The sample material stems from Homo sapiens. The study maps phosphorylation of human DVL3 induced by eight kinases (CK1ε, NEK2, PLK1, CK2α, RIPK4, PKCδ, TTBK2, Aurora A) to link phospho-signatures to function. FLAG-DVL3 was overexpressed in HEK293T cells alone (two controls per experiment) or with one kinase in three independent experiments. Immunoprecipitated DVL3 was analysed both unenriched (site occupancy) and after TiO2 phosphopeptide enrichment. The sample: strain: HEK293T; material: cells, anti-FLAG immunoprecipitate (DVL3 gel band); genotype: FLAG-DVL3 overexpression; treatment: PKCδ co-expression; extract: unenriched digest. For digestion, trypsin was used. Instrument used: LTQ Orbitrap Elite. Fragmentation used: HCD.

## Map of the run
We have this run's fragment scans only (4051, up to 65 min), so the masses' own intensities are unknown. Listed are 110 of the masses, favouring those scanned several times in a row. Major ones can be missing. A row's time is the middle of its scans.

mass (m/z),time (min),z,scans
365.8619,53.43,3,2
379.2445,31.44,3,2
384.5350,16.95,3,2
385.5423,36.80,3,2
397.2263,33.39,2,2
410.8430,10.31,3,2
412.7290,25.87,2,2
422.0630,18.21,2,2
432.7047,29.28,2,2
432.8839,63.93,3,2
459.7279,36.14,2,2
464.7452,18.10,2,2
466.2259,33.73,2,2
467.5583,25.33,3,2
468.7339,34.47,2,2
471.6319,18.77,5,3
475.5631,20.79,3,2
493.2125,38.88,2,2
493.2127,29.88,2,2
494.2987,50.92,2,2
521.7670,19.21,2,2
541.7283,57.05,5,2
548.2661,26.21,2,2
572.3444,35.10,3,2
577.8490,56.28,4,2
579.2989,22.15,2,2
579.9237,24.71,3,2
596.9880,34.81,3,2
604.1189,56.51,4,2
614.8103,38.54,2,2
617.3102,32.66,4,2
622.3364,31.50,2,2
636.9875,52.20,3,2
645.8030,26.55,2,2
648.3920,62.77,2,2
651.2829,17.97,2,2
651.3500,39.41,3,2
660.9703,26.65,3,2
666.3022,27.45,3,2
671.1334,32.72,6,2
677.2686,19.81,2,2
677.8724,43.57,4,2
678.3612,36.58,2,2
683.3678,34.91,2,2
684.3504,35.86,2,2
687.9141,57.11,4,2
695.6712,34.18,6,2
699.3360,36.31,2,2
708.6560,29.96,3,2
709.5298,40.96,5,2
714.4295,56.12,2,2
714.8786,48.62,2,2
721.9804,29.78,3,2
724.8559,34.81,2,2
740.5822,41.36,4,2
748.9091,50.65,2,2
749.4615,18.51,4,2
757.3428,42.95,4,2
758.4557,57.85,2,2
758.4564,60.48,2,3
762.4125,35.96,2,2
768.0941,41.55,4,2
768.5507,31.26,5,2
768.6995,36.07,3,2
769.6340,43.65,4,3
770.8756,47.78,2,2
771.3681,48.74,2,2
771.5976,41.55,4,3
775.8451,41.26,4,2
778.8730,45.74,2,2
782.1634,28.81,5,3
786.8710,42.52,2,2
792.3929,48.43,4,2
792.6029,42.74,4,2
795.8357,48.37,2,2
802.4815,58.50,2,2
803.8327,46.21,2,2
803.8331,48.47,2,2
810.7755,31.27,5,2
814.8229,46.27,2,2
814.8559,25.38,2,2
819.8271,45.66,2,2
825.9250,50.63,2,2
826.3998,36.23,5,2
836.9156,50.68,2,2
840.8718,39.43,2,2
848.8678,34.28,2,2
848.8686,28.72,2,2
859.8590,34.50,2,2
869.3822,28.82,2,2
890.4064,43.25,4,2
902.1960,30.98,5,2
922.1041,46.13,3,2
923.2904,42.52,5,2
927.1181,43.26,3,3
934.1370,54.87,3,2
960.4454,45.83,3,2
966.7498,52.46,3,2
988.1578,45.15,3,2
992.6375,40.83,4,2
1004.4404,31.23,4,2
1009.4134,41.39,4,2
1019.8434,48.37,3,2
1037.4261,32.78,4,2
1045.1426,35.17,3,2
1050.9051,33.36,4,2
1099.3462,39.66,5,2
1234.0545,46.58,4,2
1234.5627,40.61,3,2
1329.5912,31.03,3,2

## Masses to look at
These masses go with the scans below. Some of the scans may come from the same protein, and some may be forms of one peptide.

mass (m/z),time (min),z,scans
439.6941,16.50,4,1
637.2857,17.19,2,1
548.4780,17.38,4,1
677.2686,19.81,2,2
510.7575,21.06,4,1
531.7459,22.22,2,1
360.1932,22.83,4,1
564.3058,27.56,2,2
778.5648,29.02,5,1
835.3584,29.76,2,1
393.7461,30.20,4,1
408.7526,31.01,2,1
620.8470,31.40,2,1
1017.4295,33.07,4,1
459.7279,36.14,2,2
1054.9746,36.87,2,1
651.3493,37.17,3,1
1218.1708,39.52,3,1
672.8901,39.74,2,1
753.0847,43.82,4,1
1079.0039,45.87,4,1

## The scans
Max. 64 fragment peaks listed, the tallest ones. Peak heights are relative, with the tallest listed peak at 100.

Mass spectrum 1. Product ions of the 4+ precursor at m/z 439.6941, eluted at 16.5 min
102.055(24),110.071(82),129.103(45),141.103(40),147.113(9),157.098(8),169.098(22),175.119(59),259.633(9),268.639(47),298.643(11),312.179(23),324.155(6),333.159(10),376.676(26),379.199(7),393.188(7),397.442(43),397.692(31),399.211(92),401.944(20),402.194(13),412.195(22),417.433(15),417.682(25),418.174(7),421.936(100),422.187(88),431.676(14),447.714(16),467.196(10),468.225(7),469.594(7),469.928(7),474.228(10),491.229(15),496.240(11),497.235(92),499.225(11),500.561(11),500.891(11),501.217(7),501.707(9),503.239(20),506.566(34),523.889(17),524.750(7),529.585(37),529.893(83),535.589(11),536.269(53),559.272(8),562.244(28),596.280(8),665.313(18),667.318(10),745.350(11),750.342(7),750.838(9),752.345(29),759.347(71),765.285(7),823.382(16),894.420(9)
Peptide candidates:
* APS[+79.9663]ERSGPAASEHSHR (55%)
* APSERS[+79.9663]GPAASEHSHR (45%)
These differ only in where the modification sits.
From: Segment polarity protein dishevelled homolog DVL-3 (DVL3, Q92997)
Ion assignments for the first candidate:
102.06: imm. E
110.07: imm. H
141.10: a2
169.10: b2
175.12: y1
259.63: y4-18^2
268.64: y4^2
312.18: y2
324.16: y5-18^2
333.16: y5^2
376.68: y6^2
399.21: y3
412.20: y7^2
421.94: y15^4
422.19: y15^4 M+1
431.68: b8^2
447.71: y8^2
467.20: b9^2
474.23: y13^3
496.24: y9^2
524.75: y10^2
529.89: y14^3
536.27: y4
562.24: y15^3
665.31: y5
667.32: b7-98
745.35: y14-98^2
752.35: y6
823.38: y7
894.42: y8

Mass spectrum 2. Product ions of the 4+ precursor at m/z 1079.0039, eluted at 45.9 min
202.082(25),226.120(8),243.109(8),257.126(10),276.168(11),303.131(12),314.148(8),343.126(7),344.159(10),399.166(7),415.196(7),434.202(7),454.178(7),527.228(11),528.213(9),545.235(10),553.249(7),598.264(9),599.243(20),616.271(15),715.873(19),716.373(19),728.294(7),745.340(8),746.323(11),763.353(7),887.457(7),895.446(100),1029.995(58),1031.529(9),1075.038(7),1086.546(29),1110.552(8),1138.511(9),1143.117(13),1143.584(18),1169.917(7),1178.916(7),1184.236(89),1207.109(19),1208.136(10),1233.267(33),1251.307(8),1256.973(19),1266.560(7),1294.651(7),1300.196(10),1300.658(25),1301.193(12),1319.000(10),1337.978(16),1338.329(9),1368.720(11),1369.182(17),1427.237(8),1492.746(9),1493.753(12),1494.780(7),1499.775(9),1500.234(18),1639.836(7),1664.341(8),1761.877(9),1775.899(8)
Peptide candidates:
* SNTGGQAFPQC[+125.0477]VFDHWQILPGDPFDNSSRPSQVVAETR (90%)
From: Elongation factor 2 (EEF2, P13639)
Ion assignments:
202.08: b2
226.12: int PQ
243.11: int GGQ
257.13: int GQA
276.17: y2
303.13: b3
314.15: int GGQA
343.13: b4-17
344.16: int TGGQ
399.17: b5-18
454.18: int PQC[+125.0477]
527.23: b6-18
528.21: b6-17
545.24: b6
553.25: int PQC[+125.0477]V
598.26: b7-18
599.24: b7-17
616.27: b7
715.87: y13^2
716.37: y13^2 M+1
745.34: b8-18
746.32: b8-17
895.45: y16^2
1030.00: y19^2
1086.55: y20^2
1184.24: y30^3
1207.11: y22^2
1233.27: y31^3

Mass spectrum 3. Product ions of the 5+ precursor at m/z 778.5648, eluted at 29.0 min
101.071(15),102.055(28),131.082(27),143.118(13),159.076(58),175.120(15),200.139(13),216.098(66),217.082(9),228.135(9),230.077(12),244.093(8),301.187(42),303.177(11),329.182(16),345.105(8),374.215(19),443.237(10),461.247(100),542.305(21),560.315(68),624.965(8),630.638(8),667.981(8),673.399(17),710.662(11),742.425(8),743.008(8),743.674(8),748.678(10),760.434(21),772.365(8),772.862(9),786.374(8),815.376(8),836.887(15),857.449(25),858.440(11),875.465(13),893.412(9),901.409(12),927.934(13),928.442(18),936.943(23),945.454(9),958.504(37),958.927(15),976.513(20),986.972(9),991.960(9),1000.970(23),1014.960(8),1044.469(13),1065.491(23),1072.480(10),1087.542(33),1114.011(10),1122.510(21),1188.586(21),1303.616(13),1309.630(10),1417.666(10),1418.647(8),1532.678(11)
Peptide candidates: no peptide assigned

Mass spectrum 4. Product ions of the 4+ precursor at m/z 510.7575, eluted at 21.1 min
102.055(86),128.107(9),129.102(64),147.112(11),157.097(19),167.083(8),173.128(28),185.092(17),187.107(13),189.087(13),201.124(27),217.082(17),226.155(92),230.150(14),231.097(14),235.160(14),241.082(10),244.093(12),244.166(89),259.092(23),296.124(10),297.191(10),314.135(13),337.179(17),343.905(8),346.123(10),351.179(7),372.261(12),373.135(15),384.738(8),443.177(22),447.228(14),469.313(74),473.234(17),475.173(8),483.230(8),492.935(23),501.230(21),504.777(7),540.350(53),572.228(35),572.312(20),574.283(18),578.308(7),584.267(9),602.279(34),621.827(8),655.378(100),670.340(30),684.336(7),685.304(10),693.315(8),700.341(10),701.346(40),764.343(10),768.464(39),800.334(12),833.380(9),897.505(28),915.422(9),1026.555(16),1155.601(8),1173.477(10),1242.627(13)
Peptide candidates:
* VTKNEEPSEEEIDAPKPK (99%)
From: Nucleolar RNA helicase 2 (DDX21, Q9NR30)
Ion assignments:
102.06: imm. E
129.10: y1-18
147.11: y1
157.10: int PS-28
167.08: int PS-18
173.13: a2
185.09: int PS
189.09: int SE-28
201.12: b2
217.08: int SE
226.16: y2-18
230.15: int TK
231.10: int EE-28
235.16: y4^2
241.08: int EE-18
244.09: int NE
244.17: y2
259.09: int EE
296.12: int EPS-18
297.19: int APK
314.14: int EPS
346.12: int SEE
351.18: b6^2
372.26: y3
373.14: int NEE
384.74: y7^2
443.18: int EEPS
447.23: y12^3
469.31: y4
473.23: int TKNE
501.23: int KNEE
504.78: y9-18^2
540.35: y5
572.31: b5
578.31: y10^2
655.38: y6
670.34: y12^2
685.30: int PSEEEI
693.32: b12^2
701.35: b6
768.46: y7
897.51: y8
1026.56: y9
1155.60: y10
1242.63: y11

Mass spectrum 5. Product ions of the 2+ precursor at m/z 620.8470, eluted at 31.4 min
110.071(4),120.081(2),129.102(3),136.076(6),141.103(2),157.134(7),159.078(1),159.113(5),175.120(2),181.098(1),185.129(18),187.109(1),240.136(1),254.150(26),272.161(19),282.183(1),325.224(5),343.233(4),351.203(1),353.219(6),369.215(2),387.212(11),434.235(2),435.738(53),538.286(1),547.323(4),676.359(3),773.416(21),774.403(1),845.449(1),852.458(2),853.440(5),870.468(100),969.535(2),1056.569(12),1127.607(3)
Peptide candidates:
* LASVPPELTASR (99%)
From: Segment polarity protein dishevelled homolog DVL-3 (DVL3, Q92997)
Ion assignments:
157.13: a2
159.08: int AS
159.11: int SV-28
175.12: y1
185.13: b2
187.11: int SV
254.15: b3-18
272.16: b3
353.22: b4-18
387.21: y7^2
434.24: y4
435.74: y8^2
538.29: int PPELT
547.32: y5
676.36: y6
773.42: y7
852.46: y8-18
853.44: y8-17
870.47: y8
969.54: y9
1056.57: y10
1127.61: y11

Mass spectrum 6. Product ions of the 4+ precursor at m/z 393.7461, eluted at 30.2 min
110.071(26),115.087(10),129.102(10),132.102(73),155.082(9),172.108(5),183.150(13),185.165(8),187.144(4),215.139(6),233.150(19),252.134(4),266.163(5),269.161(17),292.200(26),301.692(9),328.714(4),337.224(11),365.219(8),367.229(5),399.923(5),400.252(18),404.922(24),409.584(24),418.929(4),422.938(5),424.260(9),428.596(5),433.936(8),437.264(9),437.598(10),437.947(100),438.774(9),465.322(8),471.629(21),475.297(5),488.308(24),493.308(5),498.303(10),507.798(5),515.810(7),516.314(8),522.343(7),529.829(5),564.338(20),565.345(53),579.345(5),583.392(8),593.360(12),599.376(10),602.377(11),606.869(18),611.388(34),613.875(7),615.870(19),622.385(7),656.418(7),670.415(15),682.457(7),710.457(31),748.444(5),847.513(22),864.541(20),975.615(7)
Peptide candidates:
* VLREIVHKPGPITL (99%)
From: Segment polarity protein dishevelled homolog DVL-3 (DVL3, Q92997)
Ion assignments:
110.07: imm. H
132.10: y1
155.08: int PG
185.17: a2
215.14: y2-18
233.15: y2
252.13: int PGP
266.16: int HK
365.22: int PGPI
409.58: b11^3
424.26: b7^2
488.31: b8^2
498.30: b4
565.35: b10^2
579.35: y6-18
583.39: a5
593.36: y11-18^2
611.39: b5
613.88: b11^2
670.42: b12^2
682.46: a6
710.46: b6
847.51: b7
975.62: b8

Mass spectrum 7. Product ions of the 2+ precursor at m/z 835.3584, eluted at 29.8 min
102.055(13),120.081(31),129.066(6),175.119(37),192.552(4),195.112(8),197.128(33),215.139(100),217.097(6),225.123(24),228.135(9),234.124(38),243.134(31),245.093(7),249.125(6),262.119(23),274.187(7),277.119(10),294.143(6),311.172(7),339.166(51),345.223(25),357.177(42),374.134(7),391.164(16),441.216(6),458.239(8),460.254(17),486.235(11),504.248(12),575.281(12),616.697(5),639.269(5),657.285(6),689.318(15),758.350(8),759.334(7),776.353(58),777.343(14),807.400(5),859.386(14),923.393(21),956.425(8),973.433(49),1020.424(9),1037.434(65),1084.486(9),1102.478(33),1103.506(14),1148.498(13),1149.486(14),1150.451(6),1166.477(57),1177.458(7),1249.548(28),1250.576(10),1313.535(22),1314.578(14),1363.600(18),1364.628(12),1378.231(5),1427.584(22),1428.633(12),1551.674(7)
Peptide candidates:
* EINFENM[+15.9949]SNDDAVR (99%)
From: Segment polarity protein dishevelled homolog DVL-3 (DVL3, Q92997)
Ion assignments:
102.06: a1
120.08: imm. F
175.12: y1
215.14: a2
225.12: b2-18
228.14: int IN
234.12: int NF-28
243.13: b2
249.13: int FE-28
262.12: int NF
274.19: y2
277.12: int FE
339.17: b3-18
345.22: y3
357.18: b3
391.16: int NFE
460.25: y4
486.24: b4-18
504.25: b4
575.28: y5
657.29: y11^2
689.32: y6
758.35: y7-18
759.33: y7-17
776.35: y7
859.39: y8-64
923.39: y8
973.43: y9-64
1020.42: y9-17
1037.43: y9
1102.48: y10-64
1166.48: y10
1249.55: y11-64
1313.54: y11
1427.58: y12

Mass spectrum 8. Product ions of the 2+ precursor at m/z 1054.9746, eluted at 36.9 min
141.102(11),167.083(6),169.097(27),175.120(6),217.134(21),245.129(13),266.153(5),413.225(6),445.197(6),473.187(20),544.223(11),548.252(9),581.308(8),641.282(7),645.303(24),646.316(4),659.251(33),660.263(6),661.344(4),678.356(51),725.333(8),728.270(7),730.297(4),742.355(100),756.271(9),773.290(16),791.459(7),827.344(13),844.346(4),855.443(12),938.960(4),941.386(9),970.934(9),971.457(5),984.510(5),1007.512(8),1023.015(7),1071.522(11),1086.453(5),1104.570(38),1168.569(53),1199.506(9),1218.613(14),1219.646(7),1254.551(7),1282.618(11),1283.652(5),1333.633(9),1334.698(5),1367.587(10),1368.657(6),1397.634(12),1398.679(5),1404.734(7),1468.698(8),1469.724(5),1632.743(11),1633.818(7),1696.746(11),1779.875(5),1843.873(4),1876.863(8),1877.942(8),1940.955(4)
Peptide candidates:
* PAPFC[+125.0477]ADNPSELPPPM[+15.9949]ER (85%)
* anything else (15%)
From: Segment polarity protein dishevelled homolog DVL-3 (DVL3, Q92997)
Ion assignments:
141.10: a2
169.10: b2
175.12: y1
217.13: int PF-28
245.13: int PF
266.15: b3
413.23: b4
473.19: int PFC[+125.0477]
544.22: int APFC[+125.0477]
548.25: y4
581.31: y5-64
641.28: b5
645.30: y5
659.25: int PFC[+125.0477]AD
678.36: y6-64
725.33: y6-17
742.36: y6
773.29: int PFC[+125.0477]ADN
827.34: b7
855.44: y7
941.39: b8
970.93: y16^2
1071.52: y9
1104.57: y10-64
1168.57: y10
1218.61: y11-64
1282.62: y11
1367.59: b12
1397.63: y12
1468.70: y13
1632.74: y14-64
1696.75: y14
1876.86: y16-64

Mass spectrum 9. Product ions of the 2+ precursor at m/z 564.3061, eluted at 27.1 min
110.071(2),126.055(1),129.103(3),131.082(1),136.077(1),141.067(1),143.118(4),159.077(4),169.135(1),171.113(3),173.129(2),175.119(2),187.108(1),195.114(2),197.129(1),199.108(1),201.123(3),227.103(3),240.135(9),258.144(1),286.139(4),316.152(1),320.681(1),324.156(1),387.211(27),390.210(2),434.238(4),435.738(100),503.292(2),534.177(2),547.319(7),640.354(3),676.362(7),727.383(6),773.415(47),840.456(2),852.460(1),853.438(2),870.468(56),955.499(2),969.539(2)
Against scan 5, this peptide measures about 113.08 Da lighter. The peaks in common include that scan's y4, y5, y6, y7, y7^2, y8, y8^2 and y9. Shifted by that mass: that scan's b3 to 159.08 (b2 here).
Peptide candidates:
* ASVPPELTASR (99%)
From: Segment polarity protein dishevelled homolog DVL-3 (DVL3, Q92997)
Ion assignments:
131.08: a2
141.07: b2-18
159.08: b2
169.14: int VP-28
175.12: y1
187.11: int SV
195.11: int PP
197.13: int VP
199.11: int PE-28
227.10: int PE
240.14: b3-18
258.14: b3
324.16: int PPE
387.21: y7^2
434.24: y4
435.74: y8^2
547.32: y5
676.36: y6
773.42: y7
852.46: y8-18
853.44: y8-17
870.47: y8
969.54: y9

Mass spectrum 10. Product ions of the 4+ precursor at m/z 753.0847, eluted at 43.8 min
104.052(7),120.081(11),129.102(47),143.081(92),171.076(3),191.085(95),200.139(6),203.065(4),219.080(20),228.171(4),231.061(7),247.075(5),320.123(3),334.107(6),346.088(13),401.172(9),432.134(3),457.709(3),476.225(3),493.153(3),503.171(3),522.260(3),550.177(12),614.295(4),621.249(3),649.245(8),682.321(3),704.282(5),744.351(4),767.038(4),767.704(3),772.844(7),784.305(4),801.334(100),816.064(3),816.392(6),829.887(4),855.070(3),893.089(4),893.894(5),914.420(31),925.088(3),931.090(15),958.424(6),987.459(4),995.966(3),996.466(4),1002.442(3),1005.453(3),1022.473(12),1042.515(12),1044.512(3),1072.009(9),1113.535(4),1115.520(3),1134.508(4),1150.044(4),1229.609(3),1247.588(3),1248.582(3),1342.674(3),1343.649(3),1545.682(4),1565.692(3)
Peptide candidates:
* SMDDDFGVVKEEISDDNAKLPC[+125.0477]FN[-17.0265]GR (35%)
* anything else (65%)
From: Segment polarity protein dishevelled homolog DVL-3 (DVL3, Q92997), if the peptide is right
Ion assignments:
104.05: imm. M
120.08: imm. F
191.09: a2
200.14: int AK
203.07: int SD
219.08: b2
228.17: int VK
231.06: int DD
247.08: int MD
320.12: int DFG
334.11: b3
346.09: int DDD
401.17: y6^2
432.13: int SDDN
457.71: y7^2
476.23: y4
493.15: int DDDF
614.30: y10^2
704.28: y5
767.04: y20^3
772.84: y13^2
784.31: y6-17
801.33: y6
816.06: y21^3
816.39: y21^3 M+1
914.42: y7
931.09: y24^3
958.42: y16^2
1022.47: y17^2
1042.52: y8
1072.01: y18^2
1150.04: y20^2

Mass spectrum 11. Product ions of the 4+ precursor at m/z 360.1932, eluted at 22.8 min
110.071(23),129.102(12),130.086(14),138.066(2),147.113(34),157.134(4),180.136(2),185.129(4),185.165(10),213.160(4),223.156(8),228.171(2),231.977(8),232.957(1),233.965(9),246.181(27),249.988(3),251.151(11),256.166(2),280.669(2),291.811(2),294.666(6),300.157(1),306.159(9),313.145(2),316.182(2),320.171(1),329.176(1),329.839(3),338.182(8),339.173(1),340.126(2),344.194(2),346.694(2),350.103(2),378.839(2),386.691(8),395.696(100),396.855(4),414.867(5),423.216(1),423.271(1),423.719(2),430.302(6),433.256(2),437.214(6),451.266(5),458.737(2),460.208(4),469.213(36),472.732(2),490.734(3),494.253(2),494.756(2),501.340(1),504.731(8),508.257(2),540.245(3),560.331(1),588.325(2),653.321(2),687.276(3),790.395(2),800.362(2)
Peptide candidates:
* HLSIHSDM[+15.9949]AAIVK (99%)
From: Segment polarity protein dishevelled homolog DVL-3 (DVL3, Q92997)
Ion assignments:
110.07: imm. H
129.10: y1-18
130.09: y1-17
147.11: y1
157.13: int AI-28
180.14: y3^2
185.13: int AI
185.17: int IV-28
213.16: int IV
223.16: a2
228.17: y2-18
246.18: y2
251.15: b2
256.17: int AAI
294.67: b5^2
313.15: b8^3
316.18: y6-17^2
320.17: b3-18
329.18: b6-18^2
329.84: y9^3
338.18: b3
340.13: int HSD
344.19: precursor-64^4
350.10: int SDM[+15.9949]
386.69: b7-18^2
395.70: b7^2
423.27: a4
430.30: y4
433.26: b4-18
451.27: b4
460.21: b8-18^2
469.21: b8^2
494.25: y9^2
501.34: y5
504.73: b9^2
560.33: a5
588.33: b5

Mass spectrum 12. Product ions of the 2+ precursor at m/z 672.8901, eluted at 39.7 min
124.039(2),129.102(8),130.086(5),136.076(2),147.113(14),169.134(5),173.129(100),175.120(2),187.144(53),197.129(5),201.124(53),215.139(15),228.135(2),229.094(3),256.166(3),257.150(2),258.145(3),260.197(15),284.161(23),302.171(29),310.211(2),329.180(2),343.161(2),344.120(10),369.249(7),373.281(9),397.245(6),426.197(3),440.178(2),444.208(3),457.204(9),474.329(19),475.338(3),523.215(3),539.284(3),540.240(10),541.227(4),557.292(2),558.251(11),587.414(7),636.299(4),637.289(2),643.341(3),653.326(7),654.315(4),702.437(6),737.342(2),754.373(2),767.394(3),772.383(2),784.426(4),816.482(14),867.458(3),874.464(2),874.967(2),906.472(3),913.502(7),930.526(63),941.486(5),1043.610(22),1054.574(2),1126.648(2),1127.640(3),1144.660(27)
Peptide candidates:
* SLTINNDITLLK (99%)
From: Chymotrypsinogen A (P00766, Bos taurus), a common contaminant
Ion assignments:
129.10: y1-18
130.09: y1-17
147.11: y1
173.13: a2
187.14: int LT-28
197.13: int LT-18
201.12: b2
215.14: int LT
228.14: int IN
229.09: int NN
260.20: y2
284.16: b3-18
302.17: b3
329.18: int TIN
343.16: int NDI
344.12: int NND
373.28: y3
397.25: b4-18
444.21: int NDIT
457.20: int INND
474.33: y4
587.41: y5
643.34: b6
702.44: y6
816.48: y7
913.50: y8-17
930.53: y8
1043.61: y9
1126.65: y10-18
1127.64: y10-17
1144.66: y10

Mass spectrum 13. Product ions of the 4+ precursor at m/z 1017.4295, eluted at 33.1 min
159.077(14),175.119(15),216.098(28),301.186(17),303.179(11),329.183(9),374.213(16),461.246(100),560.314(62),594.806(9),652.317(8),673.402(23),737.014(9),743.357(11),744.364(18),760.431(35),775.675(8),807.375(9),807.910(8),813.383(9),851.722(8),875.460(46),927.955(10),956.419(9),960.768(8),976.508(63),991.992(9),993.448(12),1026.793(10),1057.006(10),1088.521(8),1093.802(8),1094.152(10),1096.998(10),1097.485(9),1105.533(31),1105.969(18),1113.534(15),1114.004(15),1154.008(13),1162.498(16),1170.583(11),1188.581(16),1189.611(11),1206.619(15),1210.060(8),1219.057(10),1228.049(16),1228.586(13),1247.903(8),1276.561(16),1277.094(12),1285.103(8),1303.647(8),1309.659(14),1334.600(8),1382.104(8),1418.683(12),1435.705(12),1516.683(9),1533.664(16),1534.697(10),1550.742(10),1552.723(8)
Peptide candidates:
* TGGIGDSRPPS[+79.9663]FHPHAGGGSQENLDNDT[+79.9663]ETDSLVSAQR (50%)
* TGGIGDSRPPSFHPHAGGGS[+79.9663]QENLDNDT[+79.9663]ETDSLVSAQR (30%)
* anything else (20%)
These differ only in where the modification sits.
From: Segment polarity protein dishevelled homolog DVL-3 (DVL3, Q92997), if the peptide is right
Ion assignments for the first candidate:
159.08: b2
175.12: y1
216.10: b3
301.19: a4
303.18: y2
329.18: b4
374.21: y3
461.25: y4
560.31: y5
594.81: y11-98^2
652.32: y12-98^2
673.40: y6
744.36: b8
760.43: y7
875.46: y8
976.51: y9
1088.52: y10-17
1162.50: b23^2
1188.58: y11-98
1276.56: b25^2

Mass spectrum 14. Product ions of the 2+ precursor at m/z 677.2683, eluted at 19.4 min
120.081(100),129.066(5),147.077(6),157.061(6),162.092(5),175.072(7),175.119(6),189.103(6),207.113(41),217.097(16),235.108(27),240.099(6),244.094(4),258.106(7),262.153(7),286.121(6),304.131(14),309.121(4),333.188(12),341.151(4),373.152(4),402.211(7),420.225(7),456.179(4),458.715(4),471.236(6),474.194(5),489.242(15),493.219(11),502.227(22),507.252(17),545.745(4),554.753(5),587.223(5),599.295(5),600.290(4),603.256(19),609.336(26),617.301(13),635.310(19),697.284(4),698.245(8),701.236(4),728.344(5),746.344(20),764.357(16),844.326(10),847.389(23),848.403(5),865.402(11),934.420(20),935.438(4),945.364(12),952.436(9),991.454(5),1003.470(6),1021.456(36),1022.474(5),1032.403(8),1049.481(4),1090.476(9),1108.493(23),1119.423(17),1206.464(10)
Peptide candidates:
* FSSSTEQSS[+79.9663]ASR (45%)
* FSSSTEQS[+79.9663]SASR (35%)
* FSSST[+79.9663]EQSSASR (15%)
These differ only in where the modification sits.
From: Segment polarity protein dishevelled homolog DVL-3 (DVL3, Q92997) (or a close relative)
Ion assignments for the first candidate:
120.08: imm. F
147.08: int SS-28
157.06: int SS-18
175.07: int SS
175.12: y1
207.11: a2
217.10: b2-18
235.11: b2
262.15: y2
304.13: b3-18
333.19: y3
402.21: y4-98
489.24: y5-98
554.75: y11-98^2
587.22: y5
617.30: y6-98
698.25: y6-17
746.34: y7-98
844.33: y7
847.39: y8-98
934.42: y9-98
945.36: y8
1021.46: y10-98
1032.40: y9
1108.49: y11-98
1119.42: y10
1206.46: y11

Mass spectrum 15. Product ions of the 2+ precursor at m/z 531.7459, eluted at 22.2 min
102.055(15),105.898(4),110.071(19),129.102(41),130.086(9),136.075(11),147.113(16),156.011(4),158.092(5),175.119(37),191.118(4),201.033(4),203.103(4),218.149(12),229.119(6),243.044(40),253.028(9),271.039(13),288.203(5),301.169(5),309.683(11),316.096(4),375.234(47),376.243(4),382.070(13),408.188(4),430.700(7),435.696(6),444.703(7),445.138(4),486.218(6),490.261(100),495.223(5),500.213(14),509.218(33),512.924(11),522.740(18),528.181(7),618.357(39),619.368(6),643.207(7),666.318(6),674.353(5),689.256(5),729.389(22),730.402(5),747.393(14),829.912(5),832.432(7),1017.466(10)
Peptide candidates:
* C[+125.0477]SEKDSIR (90%)
From: Protein unc-45 homolog A (UNC45A, Q9H3U1)
Ion assignments:
102.06: imm. E
158.09: y1-17
175.12: y1
288.20: y2
301.17: y5-17^2
309.68: y5^2
316.10: b2
375.23: y3
445.14: b3
490.26: y4
522.74: precursor-18^2
618.36: y5
729.39: y6-18
747.39: y6

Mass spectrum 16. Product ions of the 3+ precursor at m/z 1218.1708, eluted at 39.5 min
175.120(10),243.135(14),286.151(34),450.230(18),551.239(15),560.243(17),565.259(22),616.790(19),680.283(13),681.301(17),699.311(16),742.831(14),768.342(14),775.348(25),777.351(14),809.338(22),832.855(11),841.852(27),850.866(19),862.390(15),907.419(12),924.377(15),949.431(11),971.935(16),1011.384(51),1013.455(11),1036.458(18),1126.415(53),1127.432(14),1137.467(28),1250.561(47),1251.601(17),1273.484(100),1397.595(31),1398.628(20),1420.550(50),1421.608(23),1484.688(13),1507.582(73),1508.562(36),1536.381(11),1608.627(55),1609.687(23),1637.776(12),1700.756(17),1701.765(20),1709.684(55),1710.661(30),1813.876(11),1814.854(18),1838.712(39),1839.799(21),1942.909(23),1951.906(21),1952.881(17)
Peptide candidates:
* REPGGYDSSSTLM[+15.9949]SSELETTSFFDSDEDDSTSR with an M+1 precursor (99%)
From: Segment polarity protein dishevelled homolog DVL-3 (DVL3, Q92997)
Ion assignments:
175.12: y1
243.14: int EL
286.15: b2
450.23: y4
560.24: b11-18^2
565.26: y5
616.79: b12-18^2
680.28: y6
699.31: b13^2
742.83: b14^2
775.35: b7
809.34: y7
841.85: b16-18^2
850.87: b16^2
971.94: b18^2
1011.38: y9
1013.46: b19-18^2
1126.42: y10
1137.47: b11
1250.56: b12
1273.48: y11
1397.60: b13
1420.55: y12
1507.58: y13
1608.63: y14
1709.68: y15
1838.71: y16

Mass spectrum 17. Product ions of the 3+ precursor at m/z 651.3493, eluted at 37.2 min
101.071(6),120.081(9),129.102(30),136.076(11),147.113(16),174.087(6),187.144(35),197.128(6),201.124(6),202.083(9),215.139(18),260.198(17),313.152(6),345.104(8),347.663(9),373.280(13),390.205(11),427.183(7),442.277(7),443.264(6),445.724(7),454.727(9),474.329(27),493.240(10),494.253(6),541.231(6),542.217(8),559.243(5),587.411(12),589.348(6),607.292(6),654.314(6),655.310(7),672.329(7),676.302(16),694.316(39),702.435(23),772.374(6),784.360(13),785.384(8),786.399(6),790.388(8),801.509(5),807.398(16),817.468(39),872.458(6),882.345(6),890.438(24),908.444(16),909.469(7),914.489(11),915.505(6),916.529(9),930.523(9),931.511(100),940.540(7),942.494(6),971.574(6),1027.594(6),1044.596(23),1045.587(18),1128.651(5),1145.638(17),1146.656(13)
Compared with scan 12, this peptide measures about 607.26 Da heavier. Shared peaks include that scan's y1, y2, y3, y4, y5 and y6.
Peptide candidates:
* NSKYNSLTINN[+0.9840]DITLLK (95%)
From: Chymotrypsinogen A (P00766, Bos taurus), a common contaminant
Ion assignments:
129.10: y1-18
136.08: imm. Y
147.11: y1
174.09: a2
187.14: y3^2
197.13: int LT-18
201.12: int SL
202.08: b2
215.14: int LT
260.20: y2
313.15: b3-17
345.10: int NN[+0.9840]D
347.66: b6^2
373.28: y3
445.72: b8-18^2
454.73: b8^2
474.33: y4
493.24: b4
587.41: y5
607.29: b5
676.30: b6-18
694.32: b6
702.44: y6
790.39: b14^2
807.40: b7
817.47: y7
890.44: b8-18
908.44: b8
914.49: y8-17
931.51: y8
1044.60: y9
1145.64: y10

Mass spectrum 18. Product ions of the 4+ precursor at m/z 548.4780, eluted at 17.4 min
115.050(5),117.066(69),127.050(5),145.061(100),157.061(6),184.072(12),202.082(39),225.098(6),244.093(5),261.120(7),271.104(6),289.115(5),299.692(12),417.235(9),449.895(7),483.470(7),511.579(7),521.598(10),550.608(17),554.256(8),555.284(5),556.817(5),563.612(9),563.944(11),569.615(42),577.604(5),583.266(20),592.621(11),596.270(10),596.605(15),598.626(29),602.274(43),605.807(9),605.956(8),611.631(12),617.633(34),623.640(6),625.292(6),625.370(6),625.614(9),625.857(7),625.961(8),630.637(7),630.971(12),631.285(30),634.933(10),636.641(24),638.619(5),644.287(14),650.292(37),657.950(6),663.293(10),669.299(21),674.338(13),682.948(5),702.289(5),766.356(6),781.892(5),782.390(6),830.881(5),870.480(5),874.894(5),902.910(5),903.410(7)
Peptide candidates:
* SGGSGSES[+79.9663]DHTTRSS[+79.9663]LRGPR (30%)
* SGGSGSES[+79.9663]DHTT[+79.9663]RSSLRGPR (30%)
* SGGSGSES[+79.9663]DHTTRS[+79.9663]SLRGPR (20%)
* SGGSGSES[+79.9663]DHT[+79.9663]TRSSLRGPR (5%)
* anything else (15%)
These differ only in where the modification sits.
From: Segment polarity protein dishevelled homolog DVL-3 (DVL3, Q92997)
Ion assignments for the first candidate:
117.07: a2
127.05: b2-18
145.06: b2
184.07: b3-18
202.08: b3
261.12: a4
271.10: b4-18
289.12: b4
299.69: y5^2
449.90: y11^3
555.28: y9^2
556.82: y10-98^2
605.81: y10^2
634.93: y16^3
674.34: y11^2
682.95: y18^3
766.36: y13-98^2
830.88: y14-98^2
902.91: y16-98^2
903.41: y16-98^2 M+1

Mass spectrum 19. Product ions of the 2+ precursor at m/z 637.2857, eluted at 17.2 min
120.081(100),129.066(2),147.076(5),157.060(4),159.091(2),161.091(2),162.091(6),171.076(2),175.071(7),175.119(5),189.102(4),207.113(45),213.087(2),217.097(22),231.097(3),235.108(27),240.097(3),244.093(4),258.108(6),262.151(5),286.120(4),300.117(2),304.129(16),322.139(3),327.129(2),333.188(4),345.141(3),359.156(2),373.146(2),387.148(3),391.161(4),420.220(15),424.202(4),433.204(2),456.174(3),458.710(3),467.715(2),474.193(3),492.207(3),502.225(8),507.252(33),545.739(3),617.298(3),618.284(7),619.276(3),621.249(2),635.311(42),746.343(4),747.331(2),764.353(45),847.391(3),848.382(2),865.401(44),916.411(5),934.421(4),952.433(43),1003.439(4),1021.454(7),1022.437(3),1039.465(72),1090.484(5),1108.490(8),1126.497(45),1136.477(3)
Peptide candidates:
* FSSSTEQSSASR (99%)
From: Segment polarity protein dishevelled homolog DVL-3 (DVL3, Q92997) (or a close relative)
Ion assignments:
120.08: imm. F
147.08: int SS-28
157.06: int SS-18
175.07: int SS
175.12: y1
207.11: a2
213.09: int TE-18
217.10: b2-18
231.10: int TE
235.11: b2
240.10: int EQ-18
258.11: int EQ
262.15: y2
304.13: b3-18
322.14: b3
327.13: int EQS-18
333.19: y3
345.14: int EQS
359.16: int TEQ
391.16: b4-18
420.22: y4
424.20: y8-18^2
433.20: y8^2
467.72: y9-18^2
492.21: b5-18
507.25: y5
617.30: y6-18
618.28: y6-17
621.25: b6-18
635.31: y6
746.34: y7-18
747.33: y7-17
764.35: y7
847.39: y8-18
848.38: y8-17
865.40: y8
934.42: y9-18
952.43: y9
1021.45: y10-18
1022.44: y10-17
1039.47: y10
1108.49: y11-18
1126.50: y11

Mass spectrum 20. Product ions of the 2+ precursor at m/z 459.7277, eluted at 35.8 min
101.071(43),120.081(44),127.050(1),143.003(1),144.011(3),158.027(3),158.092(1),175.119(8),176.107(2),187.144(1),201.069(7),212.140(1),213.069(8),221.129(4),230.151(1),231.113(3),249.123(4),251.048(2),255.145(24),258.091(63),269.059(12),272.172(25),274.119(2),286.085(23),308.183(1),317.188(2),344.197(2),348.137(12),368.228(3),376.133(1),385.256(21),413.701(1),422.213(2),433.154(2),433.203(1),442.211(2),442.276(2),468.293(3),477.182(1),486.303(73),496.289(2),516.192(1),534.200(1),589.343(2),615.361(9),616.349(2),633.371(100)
Peptide candidates:
* GC[+125.0477]FTLPR (90%)
From: Segment polarity protein dishevelled homolog DVL-3 (DVL3, Q92997)
Ion assignments:
120.08: imm. F
158.09: y1-17
175.12: y1
221.13: int FT-28
231.11: int FT-18
249.12: int FT
255.15: y2-17
258.09: a2
272.17: y2
286.09: b2
308.18: y5-18^2
317.19: y5^2
348.14: int C[+125.0477]F-28
368.23: y3-17
376.13: int C[+125.0477]F
385.26: y3
422.21: y6-18^2
433.15: b3
468.29: y4-18
477.18: int C[+125.0477]FT
486.30: y4
516.19: b4-18
534.20: b4
615.36: y5-18
616.35: y5-17
633.37: y5

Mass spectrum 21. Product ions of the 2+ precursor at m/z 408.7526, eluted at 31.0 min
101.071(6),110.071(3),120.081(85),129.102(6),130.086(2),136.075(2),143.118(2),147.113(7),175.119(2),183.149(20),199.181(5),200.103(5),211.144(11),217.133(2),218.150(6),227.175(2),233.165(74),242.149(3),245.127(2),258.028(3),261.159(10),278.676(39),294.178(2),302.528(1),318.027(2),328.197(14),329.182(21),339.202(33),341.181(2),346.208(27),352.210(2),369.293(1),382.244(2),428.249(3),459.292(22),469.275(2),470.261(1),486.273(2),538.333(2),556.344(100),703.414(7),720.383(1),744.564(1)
Peptide candidates:
* LFPIQAK (99%)
From: Nucleolar RNA helicase 2 (DDX21, Q9NR30)
Ion assignments:
101.07: imm. Q
120.08: imm. F
129.10: y1-18
130.09: y1-17
147.11: y1
183.15: int PI-28
200.10: int QA
211.14: int PI
217.13: int FP-28
218.15: y2
233.17: a2
242.15: int IQ
245.13: int FP
261.16: b2
278.68: y5^2
328.20: y3-18
329.18: y3-17
339.20: int PIQ
346.21: y3
352.21: y6^2
459.29: y4
486.27: int FPIQ
556.34: y5
703.41: y6

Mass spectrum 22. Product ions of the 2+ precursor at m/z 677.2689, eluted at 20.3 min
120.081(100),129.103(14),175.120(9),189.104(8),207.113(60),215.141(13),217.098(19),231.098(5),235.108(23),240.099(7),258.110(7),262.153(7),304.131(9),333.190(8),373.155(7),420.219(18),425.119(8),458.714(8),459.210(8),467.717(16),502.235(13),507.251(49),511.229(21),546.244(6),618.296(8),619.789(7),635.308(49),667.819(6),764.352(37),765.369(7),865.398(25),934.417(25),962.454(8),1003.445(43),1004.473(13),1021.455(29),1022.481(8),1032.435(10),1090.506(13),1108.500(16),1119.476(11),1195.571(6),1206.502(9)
Compared with scan 19, this peptide measures about 79.97 Da heavier. Recurring here: that scan's y1, y2, y3, y4, y5, y6, y7 and y8.
Peptide candidates:
* FSSS[+79.9663]TEQSSASR (90%)
* FSS[+79.9663]STEQSSASR (5%)
These differ only in where the modification sits.
From: Segment polarity protein dishevelled homolog DVL-3 (DVL3, Q92997) (or a close relative)
Ion assignments for the first candidate:
120.08: imm. F
175.12: y1
207.11: a2
217.10: b2-18
231.10: int TE
235.11: b2
240.10: int EQ-18
258.11: int EQ
262.15: y2
304.13: b3-18
333.19: y3
420.22: y4
467.72: y9-98^2
507.25: y5
511.23: y10-98^2
635.31: y6
764.35: y7
865.40: y8
934.42: y9-98
1021.46: y10-98

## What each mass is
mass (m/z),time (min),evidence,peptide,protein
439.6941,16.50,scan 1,APS[+79.9663]ERSGPAASEHSHR (site uncertain),DVL3
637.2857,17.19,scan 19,FSSSTEQSSASR,DVL3 (or a close relative)
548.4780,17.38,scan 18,SGGSGSES[+79.9663]DHTTRSS[+79.9663]LRGPR (site uncertain),DVL3
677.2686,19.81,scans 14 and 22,FSSS[+79.9663]TEQSSASR (site uncertain),DVL3 (or a close relative)
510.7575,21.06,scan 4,VTKNEEPSEEEIDAPKPK,DDX21
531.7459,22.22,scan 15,C[+125.0477]SEKDSIR,UNC45A
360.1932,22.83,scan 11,HLSIHSDM[+15.9949]AAIVK,DVL3
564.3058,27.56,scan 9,ASVPPELTASR,DVL3
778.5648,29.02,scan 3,unknown,-
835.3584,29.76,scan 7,EINFENM[+15.9949]SNDDAVR,DVL3
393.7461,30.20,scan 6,VLREIVHKPGPITL,DVL3
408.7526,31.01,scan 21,LFPIQAK,DDX21
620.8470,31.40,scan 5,LASVPPELTASR,DVL3
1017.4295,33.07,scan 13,TGGIGDSRPPS[+79.9663]FHPHAGGGSQENLDNDT[+79.9663]ETDSLVSAQR (only a guess),"DVL3, if the peptide is right"
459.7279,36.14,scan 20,GC[+125.0477]FTLPR,DVL3
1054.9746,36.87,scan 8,PAPFC[+125.0477]ADNPSELPPPM[+15.9949]ER,DVL3
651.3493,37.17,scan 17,NSKYNSLTINN[+0.9840]DITLLK,"Chymotrypsinogen A (P00766) of Bos taurus, a contaminant"
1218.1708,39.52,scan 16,REPGGYDSSSTLM[+15.9949]SSELETTSFFDSDEDDSTSR with an M+1 precursor,DVL3
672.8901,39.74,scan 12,SLTINNDITLLK,"Chymotrypsinogen A (P00766) of Bos taurus, a contaminant"
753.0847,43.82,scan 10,SMDDDFGVVKEEISDDNAKLPC[+125.0477]FN[-17.0265]GR (only a guess),"DVL3, if the peptide is right"
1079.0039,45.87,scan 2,SNTGGQAFPQC[+125.0477]VFDHWQILPGDPFDNSSRPSQVVAETR,EEF2

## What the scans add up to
- Scans 1, 5, 6, 7, 8, 9, 11, 14, 16, 18, 19, 20 and 22: 11 peptides of Segment polarity protein dishevelled homolog DVL-3 (DVL3, Q92997). These scans cover residues 88-105, 168-212, 304-331, 343-349, 405-417, 598-617, 620-635 and 687-698 of its 716 residues. 1 of the peptides could also come from a close relative. Scans 10 and 13 may belong here too.
- Scans 4 and 21: 2 peptides of Nucleolar RNA helicase 2 (DDX21, Q9NR30). These scans cover residues 114-131 and 209-215 of its 783 residues.
- Scans 12 and 17: 2 peptides of Chymotrypsinogen A (P00766, Bos taurus), a common contaminant. These scans cover residues 91-107 of its 245 residues.